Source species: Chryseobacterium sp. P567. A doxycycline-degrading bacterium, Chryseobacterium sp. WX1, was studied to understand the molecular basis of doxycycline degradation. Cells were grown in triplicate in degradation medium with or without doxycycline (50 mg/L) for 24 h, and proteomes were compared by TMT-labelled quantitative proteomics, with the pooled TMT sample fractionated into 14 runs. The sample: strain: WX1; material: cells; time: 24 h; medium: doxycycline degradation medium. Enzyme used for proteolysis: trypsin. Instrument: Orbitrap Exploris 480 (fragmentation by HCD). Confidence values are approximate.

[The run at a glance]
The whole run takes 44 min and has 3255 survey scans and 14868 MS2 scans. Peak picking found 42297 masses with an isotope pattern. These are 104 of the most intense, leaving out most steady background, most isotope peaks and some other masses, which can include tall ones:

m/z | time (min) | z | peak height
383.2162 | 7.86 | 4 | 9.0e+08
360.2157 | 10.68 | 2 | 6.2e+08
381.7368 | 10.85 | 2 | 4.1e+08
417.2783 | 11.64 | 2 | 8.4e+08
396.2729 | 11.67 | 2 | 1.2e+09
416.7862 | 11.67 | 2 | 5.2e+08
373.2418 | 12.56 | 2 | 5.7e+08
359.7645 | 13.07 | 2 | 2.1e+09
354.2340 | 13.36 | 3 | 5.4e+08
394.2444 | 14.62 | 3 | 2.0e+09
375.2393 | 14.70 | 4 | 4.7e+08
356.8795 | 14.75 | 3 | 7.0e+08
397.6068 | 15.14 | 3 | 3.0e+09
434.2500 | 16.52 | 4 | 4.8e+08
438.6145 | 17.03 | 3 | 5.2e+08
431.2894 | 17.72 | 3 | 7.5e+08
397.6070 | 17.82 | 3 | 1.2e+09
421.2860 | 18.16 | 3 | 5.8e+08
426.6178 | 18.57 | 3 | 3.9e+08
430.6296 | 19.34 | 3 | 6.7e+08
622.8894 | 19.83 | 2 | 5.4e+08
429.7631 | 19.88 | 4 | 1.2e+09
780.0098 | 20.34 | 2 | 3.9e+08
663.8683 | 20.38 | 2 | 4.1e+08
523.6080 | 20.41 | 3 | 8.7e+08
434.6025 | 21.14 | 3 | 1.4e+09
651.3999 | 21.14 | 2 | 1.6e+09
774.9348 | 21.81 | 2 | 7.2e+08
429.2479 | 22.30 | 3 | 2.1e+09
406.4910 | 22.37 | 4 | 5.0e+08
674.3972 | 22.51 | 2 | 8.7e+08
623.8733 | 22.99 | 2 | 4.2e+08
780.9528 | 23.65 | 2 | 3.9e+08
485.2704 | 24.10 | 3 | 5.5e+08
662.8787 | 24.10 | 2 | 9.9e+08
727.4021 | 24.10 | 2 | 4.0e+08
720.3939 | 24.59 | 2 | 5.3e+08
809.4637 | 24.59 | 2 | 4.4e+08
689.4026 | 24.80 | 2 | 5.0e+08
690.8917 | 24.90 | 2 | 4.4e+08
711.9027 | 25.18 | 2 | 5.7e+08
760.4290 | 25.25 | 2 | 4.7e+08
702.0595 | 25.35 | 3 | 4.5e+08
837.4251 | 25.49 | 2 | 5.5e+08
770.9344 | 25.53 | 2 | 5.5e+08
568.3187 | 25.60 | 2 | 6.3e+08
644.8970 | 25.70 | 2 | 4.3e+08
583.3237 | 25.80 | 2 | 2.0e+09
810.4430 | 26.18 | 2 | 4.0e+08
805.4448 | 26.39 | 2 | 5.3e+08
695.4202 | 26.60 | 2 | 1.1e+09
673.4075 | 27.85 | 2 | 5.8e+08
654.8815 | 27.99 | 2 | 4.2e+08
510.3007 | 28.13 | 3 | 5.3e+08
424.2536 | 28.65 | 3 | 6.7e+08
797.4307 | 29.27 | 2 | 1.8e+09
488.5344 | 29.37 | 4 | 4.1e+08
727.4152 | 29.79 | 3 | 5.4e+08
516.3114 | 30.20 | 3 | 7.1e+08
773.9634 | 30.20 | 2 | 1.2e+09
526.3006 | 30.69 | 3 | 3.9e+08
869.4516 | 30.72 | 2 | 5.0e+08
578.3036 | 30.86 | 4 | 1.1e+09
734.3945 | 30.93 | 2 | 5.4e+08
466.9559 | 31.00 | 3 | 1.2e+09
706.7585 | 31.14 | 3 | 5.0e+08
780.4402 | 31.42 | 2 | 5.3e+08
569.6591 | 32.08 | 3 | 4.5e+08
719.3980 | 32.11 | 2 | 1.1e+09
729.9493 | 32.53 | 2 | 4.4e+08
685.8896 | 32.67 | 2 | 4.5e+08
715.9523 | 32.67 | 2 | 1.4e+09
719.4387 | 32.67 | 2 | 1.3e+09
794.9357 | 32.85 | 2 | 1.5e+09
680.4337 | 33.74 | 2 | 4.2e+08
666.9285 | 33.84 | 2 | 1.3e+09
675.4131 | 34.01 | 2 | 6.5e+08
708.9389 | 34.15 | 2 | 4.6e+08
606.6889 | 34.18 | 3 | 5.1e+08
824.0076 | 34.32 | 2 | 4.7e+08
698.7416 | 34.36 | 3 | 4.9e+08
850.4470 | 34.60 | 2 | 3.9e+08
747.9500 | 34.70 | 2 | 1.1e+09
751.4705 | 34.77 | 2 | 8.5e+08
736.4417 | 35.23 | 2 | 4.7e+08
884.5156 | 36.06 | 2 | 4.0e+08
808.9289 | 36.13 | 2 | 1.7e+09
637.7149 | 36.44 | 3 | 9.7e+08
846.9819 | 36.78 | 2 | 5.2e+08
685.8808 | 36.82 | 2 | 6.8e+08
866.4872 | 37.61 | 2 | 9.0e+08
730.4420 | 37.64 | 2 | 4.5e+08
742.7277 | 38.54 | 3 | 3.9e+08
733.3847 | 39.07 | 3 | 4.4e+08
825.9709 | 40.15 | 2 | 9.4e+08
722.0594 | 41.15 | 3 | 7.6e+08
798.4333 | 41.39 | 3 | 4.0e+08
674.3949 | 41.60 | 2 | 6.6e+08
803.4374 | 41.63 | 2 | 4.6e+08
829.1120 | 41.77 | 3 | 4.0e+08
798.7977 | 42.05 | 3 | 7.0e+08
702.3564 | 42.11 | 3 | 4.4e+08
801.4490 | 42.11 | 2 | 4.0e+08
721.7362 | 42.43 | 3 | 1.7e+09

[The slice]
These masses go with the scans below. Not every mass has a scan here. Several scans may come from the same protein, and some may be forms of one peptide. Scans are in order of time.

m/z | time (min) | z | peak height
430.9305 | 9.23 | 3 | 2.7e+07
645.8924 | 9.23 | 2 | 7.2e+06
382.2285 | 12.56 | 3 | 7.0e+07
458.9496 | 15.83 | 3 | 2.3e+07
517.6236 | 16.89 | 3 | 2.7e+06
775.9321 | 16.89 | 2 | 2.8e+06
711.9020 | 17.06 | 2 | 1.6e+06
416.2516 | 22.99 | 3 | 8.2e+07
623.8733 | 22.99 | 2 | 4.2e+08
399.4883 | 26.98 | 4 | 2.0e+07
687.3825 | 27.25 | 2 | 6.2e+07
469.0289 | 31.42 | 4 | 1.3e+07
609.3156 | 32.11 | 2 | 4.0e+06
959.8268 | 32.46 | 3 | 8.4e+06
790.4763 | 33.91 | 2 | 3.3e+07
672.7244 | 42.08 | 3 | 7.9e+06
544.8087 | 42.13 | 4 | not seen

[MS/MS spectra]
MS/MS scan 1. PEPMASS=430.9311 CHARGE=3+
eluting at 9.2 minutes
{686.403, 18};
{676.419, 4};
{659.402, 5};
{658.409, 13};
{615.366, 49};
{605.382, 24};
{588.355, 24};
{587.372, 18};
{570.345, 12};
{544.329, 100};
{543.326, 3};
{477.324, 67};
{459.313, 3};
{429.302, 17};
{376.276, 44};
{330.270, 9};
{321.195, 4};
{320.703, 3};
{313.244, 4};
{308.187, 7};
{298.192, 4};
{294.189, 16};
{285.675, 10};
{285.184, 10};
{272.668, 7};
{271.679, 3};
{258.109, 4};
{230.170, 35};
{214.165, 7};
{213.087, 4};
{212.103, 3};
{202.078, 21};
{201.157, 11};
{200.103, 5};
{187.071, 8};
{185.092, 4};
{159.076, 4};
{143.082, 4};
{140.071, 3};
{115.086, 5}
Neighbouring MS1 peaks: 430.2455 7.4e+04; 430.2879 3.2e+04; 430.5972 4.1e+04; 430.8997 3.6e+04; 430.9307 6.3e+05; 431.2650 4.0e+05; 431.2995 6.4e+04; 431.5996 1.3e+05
Peak annotations: y1 376.276, y2 477.324, y3 605.382, y4 676.419, b2 429.302, b3 544.329, b3++ 272.668, b4 615.366, b4++ 308.187, b5 686.403, y2-H2O 459.313, y3-H2O 587.372, y3-NH3 588.355, y3-H2O++ 294.189, y4-H2O 658.409, a1 330.270, AA-CO internal 115.086, AA internal 143.082, AD-CO internal 159.076, AD internal 187.071, AQ internal 200.103, ADA internal 258.109, whole tag 230.170
Ranked matches: {"K(tmt)ADAAQTK(tmt)": 0.85, "(tmt)-KADAAQTK(tmt)": 0.05}
The doubt is over which residue is modified.
From: OmpH family outer membrane protein (EU348_12730, A0A411DNX3, Chryseobacterium indologenes)

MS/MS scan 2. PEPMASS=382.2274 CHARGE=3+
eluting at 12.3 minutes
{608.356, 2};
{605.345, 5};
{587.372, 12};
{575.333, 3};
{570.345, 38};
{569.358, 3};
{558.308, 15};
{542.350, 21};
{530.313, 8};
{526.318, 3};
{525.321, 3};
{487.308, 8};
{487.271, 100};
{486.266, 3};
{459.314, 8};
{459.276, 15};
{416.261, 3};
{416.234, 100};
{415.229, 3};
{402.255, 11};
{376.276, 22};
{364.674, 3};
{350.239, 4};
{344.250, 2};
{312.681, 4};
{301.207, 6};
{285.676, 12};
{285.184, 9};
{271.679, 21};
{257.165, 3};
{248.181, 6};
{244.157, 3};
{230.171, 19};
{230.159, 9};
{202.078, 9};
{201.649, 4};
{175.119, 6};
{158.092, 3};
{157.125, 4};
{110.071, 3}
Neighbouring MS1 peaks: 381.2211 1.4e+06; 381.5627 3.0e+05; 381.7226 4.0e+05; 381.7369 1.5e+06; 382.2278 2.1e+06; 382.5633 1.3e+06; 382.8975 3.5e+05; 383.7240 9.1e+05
Peak annotations: y1 376.276, y2 459.314, y2++ 230.159, y3 587.372, b1 301.207, b2 416.234, b3 487.271, b4 558.308, y3-H2O 569.358, y3-NH3 570.345, y3-H2O++ 285.184, y3-NH3++ 285.676, a3 459.276, a4 530.313, whole tag 230.171
Ranked matches: {"(tmt)-ADAAQT(-h2o)K(tmt)": 0.90}
From: OmpH family outer membrane protein (EU348_12730, A0A411DNX3, Chryseobacterium indologenes)

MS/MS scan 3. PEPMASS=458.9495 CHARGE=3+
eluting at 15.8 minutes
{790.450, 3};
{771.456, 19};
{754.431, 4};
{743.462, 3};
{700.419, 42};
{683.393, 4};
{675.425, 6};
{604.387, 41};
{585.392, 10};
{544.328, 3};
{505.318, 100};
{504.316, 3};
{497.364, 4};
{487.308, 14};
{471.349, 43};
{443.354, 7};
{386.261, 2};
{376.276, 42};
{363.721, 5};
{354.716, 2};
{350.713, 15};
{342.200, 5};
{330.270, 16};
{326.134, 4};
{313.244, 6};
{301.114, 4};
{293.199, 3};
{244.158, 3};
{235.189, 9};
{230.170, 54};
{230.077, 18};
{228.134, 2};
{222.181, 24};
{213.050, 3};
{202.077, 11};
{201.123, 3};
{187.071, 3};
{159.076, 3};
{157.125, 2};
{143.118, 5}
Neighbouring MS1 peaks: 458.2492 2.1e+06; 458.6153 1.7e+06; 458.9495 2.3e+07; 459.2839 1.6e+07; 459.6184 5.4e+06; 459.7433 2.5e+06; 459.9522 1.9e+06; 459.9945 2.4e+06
Peak annotations: y1 376.276, y2 505.318, y3 604.387, y4 675.425, y5 790.450, b2 471.349, b3 585.392, b3++ 293.199, b4 700.419, b4++ 350.713, b5 771.456, y2-H2O 487.308, y2-H2O++ 244.158, b4-NH3 683.393, b4-NH3++ 342.200, b5-NH3 754.431, a1 330.270, a2 443.354, a5 743.462, DA-CO internal 159.076, DA internal 187.071, LN internal 228.134, ND internal 230.077, NDA internal 301.114, whole tag 230.170
Ranked matches: {"K(tmt)LNDAVEK(tmt)": 0.80, "(tmt)-KLNDAVEK(tmt)": 0.15}
The doubt is over which residue is modified.
From: OmpH family outer membrane protein (EU348_12730, A0A411DNX3, Chryseobacterium indologenes)

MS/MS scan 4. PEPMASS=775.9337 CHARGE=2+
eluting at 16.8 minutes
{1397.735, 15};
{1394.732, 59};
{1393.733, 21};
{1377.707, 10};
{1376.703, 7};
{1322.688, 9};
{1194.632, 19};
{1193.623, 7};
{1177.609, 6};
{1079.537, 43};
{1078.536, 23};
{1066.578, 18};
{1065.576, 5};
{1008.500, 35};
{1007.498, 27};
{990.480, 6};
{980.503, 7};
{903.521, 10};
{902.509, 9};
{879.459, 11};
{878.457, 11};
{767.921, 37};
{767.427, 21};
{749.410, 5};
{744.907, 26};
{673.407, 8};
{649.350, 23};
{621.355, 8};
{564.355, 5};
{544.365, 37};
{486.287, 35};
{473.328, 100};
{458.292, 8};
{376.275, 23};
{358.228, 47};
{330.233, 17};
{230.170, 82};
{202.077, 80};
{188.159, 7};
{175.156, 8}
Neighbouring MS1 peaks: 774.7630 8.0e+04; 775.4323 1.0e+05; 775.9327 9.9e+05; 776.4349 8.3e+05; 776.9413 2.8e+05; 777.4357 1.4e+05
Peak annotations: y1 376.275, y2 473.328, y3 544.365, y4 673.407, y6 902.509, y7 1065.576, b1 358.228, b2 486.287, b3 649.350, b5 878.457, b6 1007.498, b7 1078.536, b6-NH3 990.480, a1 330.233, a2 458.292, a3 621.355, whole tag 230.170, b5 isotope 879.459
Ranked matches: {"(tmt)-QQYQTEAPK(tmt)": 0.99}
From: OmpH family outer membrane protein (EU348_12730, A0A411DNX3, Chryseobacterium indologenes)

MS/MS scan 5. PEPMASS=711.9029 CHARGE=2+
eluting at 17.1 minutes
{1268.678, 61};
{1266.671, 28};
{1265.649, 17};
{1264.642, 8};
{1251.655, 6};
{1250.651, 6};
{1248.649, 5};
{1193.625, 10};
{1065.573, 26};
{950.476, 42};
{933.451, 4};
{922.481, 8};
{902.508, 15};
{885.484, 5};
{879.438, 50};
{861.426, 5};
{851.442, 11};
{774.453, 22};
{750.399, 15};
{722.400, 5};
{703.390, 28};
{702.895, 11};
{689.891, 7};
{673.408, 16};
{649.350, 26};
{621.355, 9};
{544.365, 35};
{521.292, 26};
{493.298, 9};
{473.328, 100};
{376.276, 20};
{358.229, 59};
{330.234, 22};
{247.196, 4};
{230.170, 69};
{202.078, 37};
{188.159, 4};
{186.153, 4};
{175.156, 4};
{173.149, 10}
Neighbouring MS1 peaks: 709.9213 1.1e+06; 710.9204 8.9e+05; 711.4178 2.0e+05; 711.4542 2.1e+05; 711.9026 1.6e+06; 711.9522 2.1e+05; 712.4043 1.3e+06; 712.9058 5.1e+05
Against scan 4, the neutral mass is about 128.06 Da lighter. Shared peaks include that scan's b1, y1, y2, y3, y4, y6 and y7. Moved by the same mass: that scan's b3 to 521.292 (b2 here), b5 to 750.399 (b4 here), b6 to 879.438 (b5 here), b7 to 950.476 (b6 here).
Peak annotations: y1 376.276, y2 473.328, y3 544.365, y4 673.408, y5 774.453, y6 902.508, y7 1065.573, b1 358.229, b2 521.292, b3 649.350, b4 750.399, b5 879.438, b6 950.476, y6-NH3 885.484, b5-H2O 861.426, b6-NH3 933.451, a1 330.234, a2 493.298, a3 621.355, a4 722.400, a5 851.442, a6 922.481, parent-H2O++ 702.895, parent-NH3++ 703.390, whole tag 230.170
Ranked matches: {"(tmt)-QYQTEAPK(tmt)": 0.99}
From: OmpH family outer membrane protein (EU348_12730, A0A411DNX3, Chryseobacterium indologenes)

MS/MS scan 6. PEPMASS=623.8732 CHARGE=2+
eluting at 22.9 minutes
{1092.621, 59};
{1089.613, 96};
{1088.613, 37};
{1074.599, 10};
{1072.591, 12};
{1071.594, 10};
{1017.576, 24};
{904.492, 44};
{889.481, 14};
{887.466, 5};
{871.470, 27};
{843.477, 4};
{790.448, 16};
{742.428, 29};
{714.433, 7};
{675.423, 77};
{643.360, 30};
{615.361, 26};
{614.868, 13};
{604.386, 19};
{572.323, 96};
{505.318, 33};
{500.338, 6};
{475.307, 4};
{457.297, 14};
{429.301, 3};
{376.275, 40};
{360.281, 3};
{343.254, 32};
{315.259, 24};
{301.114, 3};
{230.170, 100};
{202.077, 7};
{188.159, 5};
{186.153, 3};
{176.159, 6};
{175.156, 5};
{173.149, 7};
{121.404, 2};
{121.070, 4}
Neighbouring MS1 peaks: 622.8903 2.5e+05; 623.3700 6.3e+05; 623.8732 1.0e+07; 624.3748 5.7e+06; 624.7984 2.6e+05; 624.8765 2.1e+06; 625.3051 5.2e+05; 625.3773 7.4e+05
Peak annotations: y1 376.275, y2 505.318, y3 604.386, y4 675.423, y5 790.448, y6 904.492, b1 343.254, b2 457.297, b3 572.323, b4 643.360, b5 742.428, b6 871.470, y6-NH3 887.466, a1 315.259, a2 429.301, a5 714.433, a6 843.477, parent-H2O++ 614.868, parent-NH3++ 615.361, NDA internal 301.114, whole tag 230.170
Ranked matches: {"(tmt)-LNDAVEK(tmt)": 0.95}
From: OmpH family outer membrane protein (EU348_12730, A0A411DNX3, Chryseobacterium indologenes)

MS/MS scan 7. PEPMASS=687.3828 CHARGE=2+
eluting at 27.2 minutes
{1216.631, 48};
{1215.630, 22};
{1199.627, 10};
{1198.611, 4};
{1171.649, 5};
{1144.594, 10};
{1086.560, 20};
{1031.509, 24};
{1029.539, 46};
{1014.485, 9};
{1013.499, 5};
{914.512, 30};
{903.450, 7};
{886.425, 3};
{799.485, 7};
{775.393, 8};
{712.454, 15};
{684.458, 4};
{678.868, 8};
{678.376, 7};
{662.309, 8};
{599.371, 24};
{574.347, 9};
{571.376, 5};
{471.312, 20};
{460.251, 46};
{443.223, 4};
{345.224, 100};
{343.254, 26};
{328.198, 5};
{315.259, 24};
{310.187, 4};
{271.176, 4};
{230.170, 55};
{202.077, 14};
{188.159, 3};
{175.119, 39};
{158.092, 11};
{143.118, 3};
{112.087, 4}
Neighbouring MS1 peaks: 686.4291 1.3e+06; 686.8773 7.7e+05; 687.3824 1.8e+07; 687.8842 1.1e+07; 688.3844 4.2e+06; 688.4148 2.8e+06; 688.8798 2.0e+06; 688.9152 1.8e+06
Peak annotations: y1 175.119, y3 345.224, y4 460.251, y6 662.309, y7 775.393, y8 903.450, y9 1031.509, b1 343.254, b2 471.312, b3 599.371, b4 712.454, b5 799.485, b6 914.512, b7 1029.539, b8 1086.560, y1-NH3 158.092, y2-NH3 271.176, y3-NH3 328.198, y4-NH3 443.223, y8-NH3 886.425, y9-H2O 1013.499, y9-NH3 1014.485, a1 315.259, a3 571.376, a4 684.458, parent-H2O++ 678.376, parent-NH3++ 678.868, immonium R-NH3 112.087, whole tag 230.170
Ranked matches: {"(tmt)-IQQLSDDGLR": 0.99}
From: Protein translocase subunit SecA (secA, A0A411DSH7, Chryseobacterium indologenes)

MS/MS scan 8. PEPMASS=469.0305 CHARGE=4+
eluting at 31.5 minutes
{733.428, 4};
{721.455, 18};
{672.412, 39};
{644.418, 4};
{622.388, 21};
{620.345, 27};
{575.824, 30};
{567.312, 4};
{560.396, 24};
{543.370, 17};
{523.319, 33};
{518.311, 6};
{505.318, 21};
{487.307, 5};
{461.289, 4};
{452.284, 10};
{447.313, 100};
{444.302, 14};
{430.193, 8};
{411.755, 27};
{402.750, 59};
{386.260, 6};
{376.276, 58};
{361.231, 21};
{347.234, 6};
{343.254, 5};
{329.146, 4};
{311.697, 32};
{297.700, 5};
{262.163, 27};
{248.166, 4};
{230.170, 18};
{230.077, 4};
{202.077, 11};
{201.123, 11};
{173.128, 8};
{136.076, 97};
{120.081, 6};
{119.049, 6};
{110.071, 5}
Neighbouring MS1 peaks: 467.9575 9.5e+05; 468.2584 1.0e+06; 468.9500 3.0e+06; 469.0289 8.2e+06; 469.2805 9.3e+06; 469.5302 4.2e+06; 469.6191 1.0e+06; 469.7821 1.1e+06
Peak annotations: y1 376.276, y2 447.313, y3 560.396, b2 386.260, b3 523.319, b3++ 262.163, b4 622.388, b4++ 311.697, b5 721.455, b5++ 361.231, b6++ 411.755, b7++ 461.289, b8++ 518.311, b9++ 575.824, y3-NH3 543.370, b6-H2O++ 402.750, b7-H2O++ 452.284, b9-NH3++ 567.312, VT-CO internal 173.128, VT internal 201.123, ND internal 230.077, VND internal 329.146, TVND internal 430.193, immonium H 110.071, immonium Y 136.076, whole tag 230.170
Ranked matches: {"(tmt)-GVHVVTVNDYLAK(tmt)": 0.99}
From: Protein translocase subunit SecA (secA, A0A411DSH7, Chryseobacterium indologenes)

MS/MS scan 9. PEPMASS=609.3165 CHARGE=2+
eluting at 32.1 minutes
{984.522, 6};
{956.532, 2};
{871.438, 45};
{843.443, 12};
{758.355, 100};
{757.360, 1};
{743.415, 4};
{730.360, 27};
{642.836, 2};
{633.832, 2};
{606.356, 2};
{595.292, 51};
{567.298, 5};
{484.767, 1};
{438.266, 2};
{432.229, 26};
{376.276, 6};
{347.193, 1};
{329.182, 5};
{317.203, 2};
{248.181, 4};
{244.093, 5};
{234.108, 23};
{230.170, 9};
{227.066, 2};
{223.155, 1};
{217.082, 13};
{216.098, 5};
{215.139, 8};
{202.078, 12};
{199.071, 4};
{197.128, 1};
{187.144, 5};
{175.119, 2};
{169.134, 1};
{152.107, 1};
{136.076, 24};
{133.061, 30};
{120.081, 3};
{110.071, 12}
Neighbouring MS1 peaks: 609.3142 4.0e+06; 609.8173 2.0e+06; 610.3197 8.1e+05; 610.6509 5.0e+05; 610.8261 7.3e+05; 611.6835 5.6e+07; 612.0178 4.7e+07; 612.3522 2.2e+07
Peak annotations: y1 133.061, y2 234.108, y3 347.193, b1 317.203, b2 432.229, b3 595.292, b4 758.355, b5 871.438, b6 984.522, y2-H2O 216.098, y2-NH3 217.082, y3-H2O 329.182, a3 567.298, a4 730.360, a5 843.443, a6 956.532, LT-CO internal 187.144, LT-H2O internal 197.128, LT internal 215.139, immonium Y 136.076, whole tag 230.170
Ranked matches: {"(tmt)-SDYYILTN": 0.99}
From: DUF4230 domain-containing protein (EU348_10950, A0A411DMR9, Chryseobacterium indologenes)

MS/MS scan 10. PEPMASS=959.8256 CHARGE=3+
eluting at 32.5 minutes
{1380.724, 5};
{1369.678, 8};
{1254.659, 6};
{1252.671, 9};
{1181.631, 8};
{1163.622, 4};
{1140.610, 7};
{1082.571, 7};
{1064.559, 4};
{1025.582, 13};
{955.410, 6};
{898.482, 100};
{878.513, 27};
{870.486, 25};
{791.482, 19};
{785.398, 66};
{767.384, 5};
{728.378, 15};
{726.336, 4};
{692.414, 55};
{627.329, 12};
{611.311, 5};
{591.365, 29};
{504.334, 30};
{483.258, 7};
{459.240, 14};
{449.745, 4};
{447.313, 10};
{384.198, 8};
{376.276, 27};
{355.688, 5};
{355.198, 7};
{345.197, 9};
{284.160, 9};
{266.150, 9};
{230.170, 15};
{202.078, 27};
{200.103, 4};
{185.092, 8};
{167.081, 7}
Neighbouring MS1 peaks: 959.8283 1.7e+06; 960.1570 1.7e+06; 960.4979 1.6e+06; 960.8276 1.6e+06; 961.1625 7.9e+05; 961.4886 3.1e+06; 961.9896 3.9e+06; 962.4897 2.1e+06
Peak annotations: y1 376.276, y2 447.313, y3 504.334, y4 591.365, y5 692.414, y6 791.482, y7 878.513, y8 1025.582, y9 1140.610, y10 1254.659, y11 1369.678, b1 345.197, b2 459.240, b4 627.329, b5 728.378, b6 785.398, b7 898.482, b9 1082.571, b10 1181.631, b11 1252.671, b12 1380.724, b6-H2O 767.384, b9-H2O 1064.559, b10-H2O 1163.622, a7 870.486, PS-H2O internal 167.081, PS internal 185.092, AQ internal 200.103, PSV-H2O internal 266.150, PSV internal 284.160, GIPS internal 355.198, PSVAQ internal 483.258, PSVAQQ internal 611.311, whole tag 230.170
Ranked matches: {"(tmt)-DNPATGIPSVAQQDNDFSVTSGAK(tmt)": 0.99}
From: C1q domain-containing protein (EU348_10110, A0A411DMK5, Chryseobacterium indologenes)

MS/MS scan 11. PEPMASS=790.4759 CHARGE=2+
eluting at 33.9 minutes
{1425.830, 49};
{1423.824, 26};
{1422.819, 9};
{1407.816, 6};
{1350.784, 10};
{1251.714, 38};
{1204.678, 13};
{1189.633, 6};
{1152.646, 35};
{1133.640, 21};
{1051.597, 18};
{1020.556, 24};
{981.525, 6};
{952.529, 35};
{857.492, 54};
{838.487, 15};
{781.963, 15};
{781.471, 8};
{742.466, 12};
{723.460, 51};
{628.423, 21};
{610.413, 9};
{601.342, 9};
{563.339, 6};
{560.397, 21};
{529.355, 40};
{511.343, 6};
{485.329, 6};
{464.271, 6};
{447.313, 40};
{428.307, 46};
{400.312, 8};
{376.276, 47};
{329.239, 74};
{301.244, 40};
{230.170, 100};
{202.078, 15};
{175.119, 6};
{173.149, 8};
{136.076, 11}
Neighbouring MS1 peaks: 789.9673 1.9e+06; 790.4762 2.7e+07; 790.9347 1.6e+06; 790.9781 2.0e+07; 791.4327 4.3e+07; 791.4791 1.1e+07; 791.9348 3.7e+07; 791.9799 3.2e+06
Relative to scan 8, this peptide measures about 293.16 Da lighter. The peaks in common include that scan's y1, y2 and y3. Shifted by that mass: that scan's b4 to 329.239 (b1 here), b5 to 428.307 (b2 here).
Peak annotations: y1 376.276, y2 447.313, y3 560.397, y4 723.460, y5 838.487, y6 952.529, y7 1051.597, y8 1152.646, y9 1251.714, b1 329.239, b2 428.307, b3 529.355, b4 628.423, b5 742.466, b6 857.492, b7 1020.556, b8 1133.640, b9 1204.678, b3-H2O 511.343, b4-H2O 610.413, a1 301.244, a2 400.312, parent-H2O++ 781.471, parent-NH3++ 781.963, immonium Y 136.076, whole tag 230.170
Ranked matches: {"(tmt)-VVTVNDYLAK(tmt)": 0.99}
From: Protein translocase subunit SecA (secA, A0A411DSH7, Chryseobacterium indologenes)

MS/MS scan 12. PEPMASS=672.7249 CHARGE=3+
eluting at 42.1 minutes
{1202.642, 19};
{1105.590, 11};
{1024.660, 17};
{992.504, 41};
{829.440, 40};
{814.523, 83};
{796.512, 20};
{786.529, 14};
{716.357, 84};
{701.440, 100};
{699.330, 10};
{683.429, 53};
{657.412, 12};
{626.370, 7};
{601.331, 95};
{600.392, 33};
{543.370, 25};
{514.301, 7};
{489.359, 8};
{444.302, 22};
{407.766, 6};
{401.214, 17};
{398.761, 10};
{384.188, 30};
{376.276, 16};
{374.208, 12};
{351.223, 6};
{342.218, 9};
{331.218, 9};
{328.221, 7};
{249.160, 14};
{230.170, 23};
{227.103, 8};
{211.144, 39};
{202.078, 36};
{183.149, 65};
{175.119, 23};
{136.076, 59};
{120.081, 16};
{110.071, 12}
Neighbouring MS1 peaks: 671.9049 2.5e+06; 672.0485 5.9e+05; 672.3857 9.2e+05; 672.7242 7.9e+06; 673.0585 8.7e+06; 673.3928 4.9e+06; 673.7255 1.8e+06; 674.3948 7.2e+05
Peak annotations: y1 175.119, y3 401.214, y4 514.301, y5 601.331, y6 716.357, y7 829.440, y8 992.504, y9 1105.590, y10 1202.642, b1 331.218, b2 444.302, b3 543.370, b4 600.392, b5 701.440, b6 814.523, b8 1024.660, y3-NH3 384.188, y6-NH3 699.330, b5-H2O 683.429, b6-H2O 796.512, a6 786.529, LP-CO internal 183.149, LP internal 211.144, PE internal 227.103, PIY internal 374.208, immonium Y 136.076, whole tag 230.170
Ranked matches: {"(tmt)-TLVGTLPIYLN(deam)SLPER": 0.99}
From: Protein translocase subunit SecA (secA, A0A411DSH7, Chryseobacterium indologenes)

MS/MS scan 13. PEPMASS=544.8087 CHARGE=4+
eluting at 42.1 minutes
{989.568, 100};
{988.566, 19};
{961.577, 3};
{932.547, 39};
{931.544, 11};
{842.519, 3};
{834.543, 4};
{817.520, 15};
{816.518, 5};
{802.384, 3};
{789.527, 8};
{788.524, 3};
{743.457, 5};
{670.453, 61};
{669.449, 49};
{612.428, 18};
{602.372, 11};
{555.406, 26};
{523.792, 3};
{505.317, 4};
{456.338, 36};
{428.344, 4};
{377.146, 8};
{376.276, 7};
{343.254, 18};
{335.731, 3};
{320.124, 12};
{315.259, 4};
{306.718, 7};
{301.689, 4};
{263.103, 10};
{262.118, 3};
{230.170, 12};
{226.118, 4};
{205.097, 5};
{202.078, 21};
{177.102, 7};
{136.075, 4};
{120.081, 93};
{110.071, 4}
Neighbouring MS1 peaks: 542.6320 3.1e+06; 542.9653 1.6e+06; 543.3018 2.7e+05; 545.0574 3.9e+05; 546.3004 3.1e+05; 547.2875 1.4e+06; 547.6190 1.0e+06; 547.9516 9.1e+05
Peak annotations: y1 376.276, y2 505.317, y3 602.372, y3++ 301.689, b1 343.254, b5 743.457, b6 842.519, a1 315.259, whole tag 230.170
Ranked matches: {"(tmt)-IATLDVM(ox)GVLNAMPEK(tmt)": 0.75, "(tmt)-IATLDVMGVLNAM(ox)PEK(tmt)": 0.10}
The doubt is over which residue is modified.
From: OmpH family outer membrane protein (EU348_12730, A0A411DNX3, Chryseobacterium indologenes)

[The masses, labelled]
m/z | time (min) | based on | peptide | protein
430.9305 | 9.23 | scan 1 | K(tmt)ADAAQTK(tmt) (site uncertain) | OmpH family outer membrane protein (A0A411DNX3)
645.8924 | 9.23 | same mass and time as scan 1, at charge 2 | K(tmt)ADAAQTK(tmt) (site uncertain) | OmpH family outer membrane protein (A0A411DNX3)
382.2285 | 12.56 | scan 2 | (tmt)-ADAAQT(-h2o)K(tmt) | OmpH family outer membrane protein (A0A411DNX3)
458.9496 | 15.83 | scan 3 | K(tmt)LNDAVEK(tmt) (site uncertain) | OmpH family outer membrane protein (A0A411DNX3)
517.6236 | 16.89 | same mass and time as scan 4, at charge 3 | (tmt)-QQYQTEAPK(tmt) | OmpH family outer membrane protein (A0A411DNX3)
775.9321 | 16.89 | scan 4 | (tmt)-QQYQTEAPK(tmt) | OmpH family outer membrane protein (A0A411DNX3)
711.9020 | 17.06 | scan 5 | (tmt)-QYQTEAPK(tmt) | OmpH family outer membrane protein (A0A411DNX3)
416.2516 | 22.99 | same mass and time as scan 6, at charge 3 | (tmt)-LNDAVEK(tmt) | OmpH family outer membrane protein (A0A411DNX3)
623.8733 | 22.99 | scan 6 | (tmt)-LNDAVEK(tmt) | OmpH family outer membrane protein (A0A411DNX3)
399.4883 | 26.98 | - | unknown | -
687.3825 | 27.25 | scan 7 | (tmt)-IQQLSDDGLR | secA
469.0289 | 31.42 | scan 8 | (tmt)-GVHVVTVNDYLAK(tmt) | secA
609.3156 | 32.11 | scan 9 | (tmt)-SDYYILTN | DUF4230 domain-containing protein (A0A411DMR9)
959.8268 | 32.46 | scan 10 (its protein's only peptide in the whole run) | (tmt)-DNPATGIPSVAQQDNDFSVTSGAK(tmt) | C1q domain-containing protein (A0A411DMK5) (rests on one peptide)
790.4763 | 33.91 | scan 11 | (tmt)-VVTVNDYLAK(tmt) | secA
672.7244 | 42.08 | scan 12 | (tmt)-TLVGTLPIYLN(deam)SLPER | secA
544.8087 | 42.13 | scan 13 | (tmt)-IATLDVM(ox)GVLNAMPEK(tmt) (site uncertain) | OmpH family outer membrane protein (A0A411DNX3)

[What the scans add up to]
- Scans 1, 2, 3, 4, 5, 6 and 13: 7 peptides of OmpH family outer membrane protein (EU348_12730, A0A411DNX3, Chryseobacterium indologenes). These scans cover residues 25-40, 61-68, 70-78 and 123-130 of its 167 residues.
- Scans 7, 8, 11 and 12: 4 peptides of Protein translocase subunit SecA (secA, A0A411DSH7, Chryseobacterium indologenes). These scans cover residues 37-46 and 200-228 of its 1024 residues.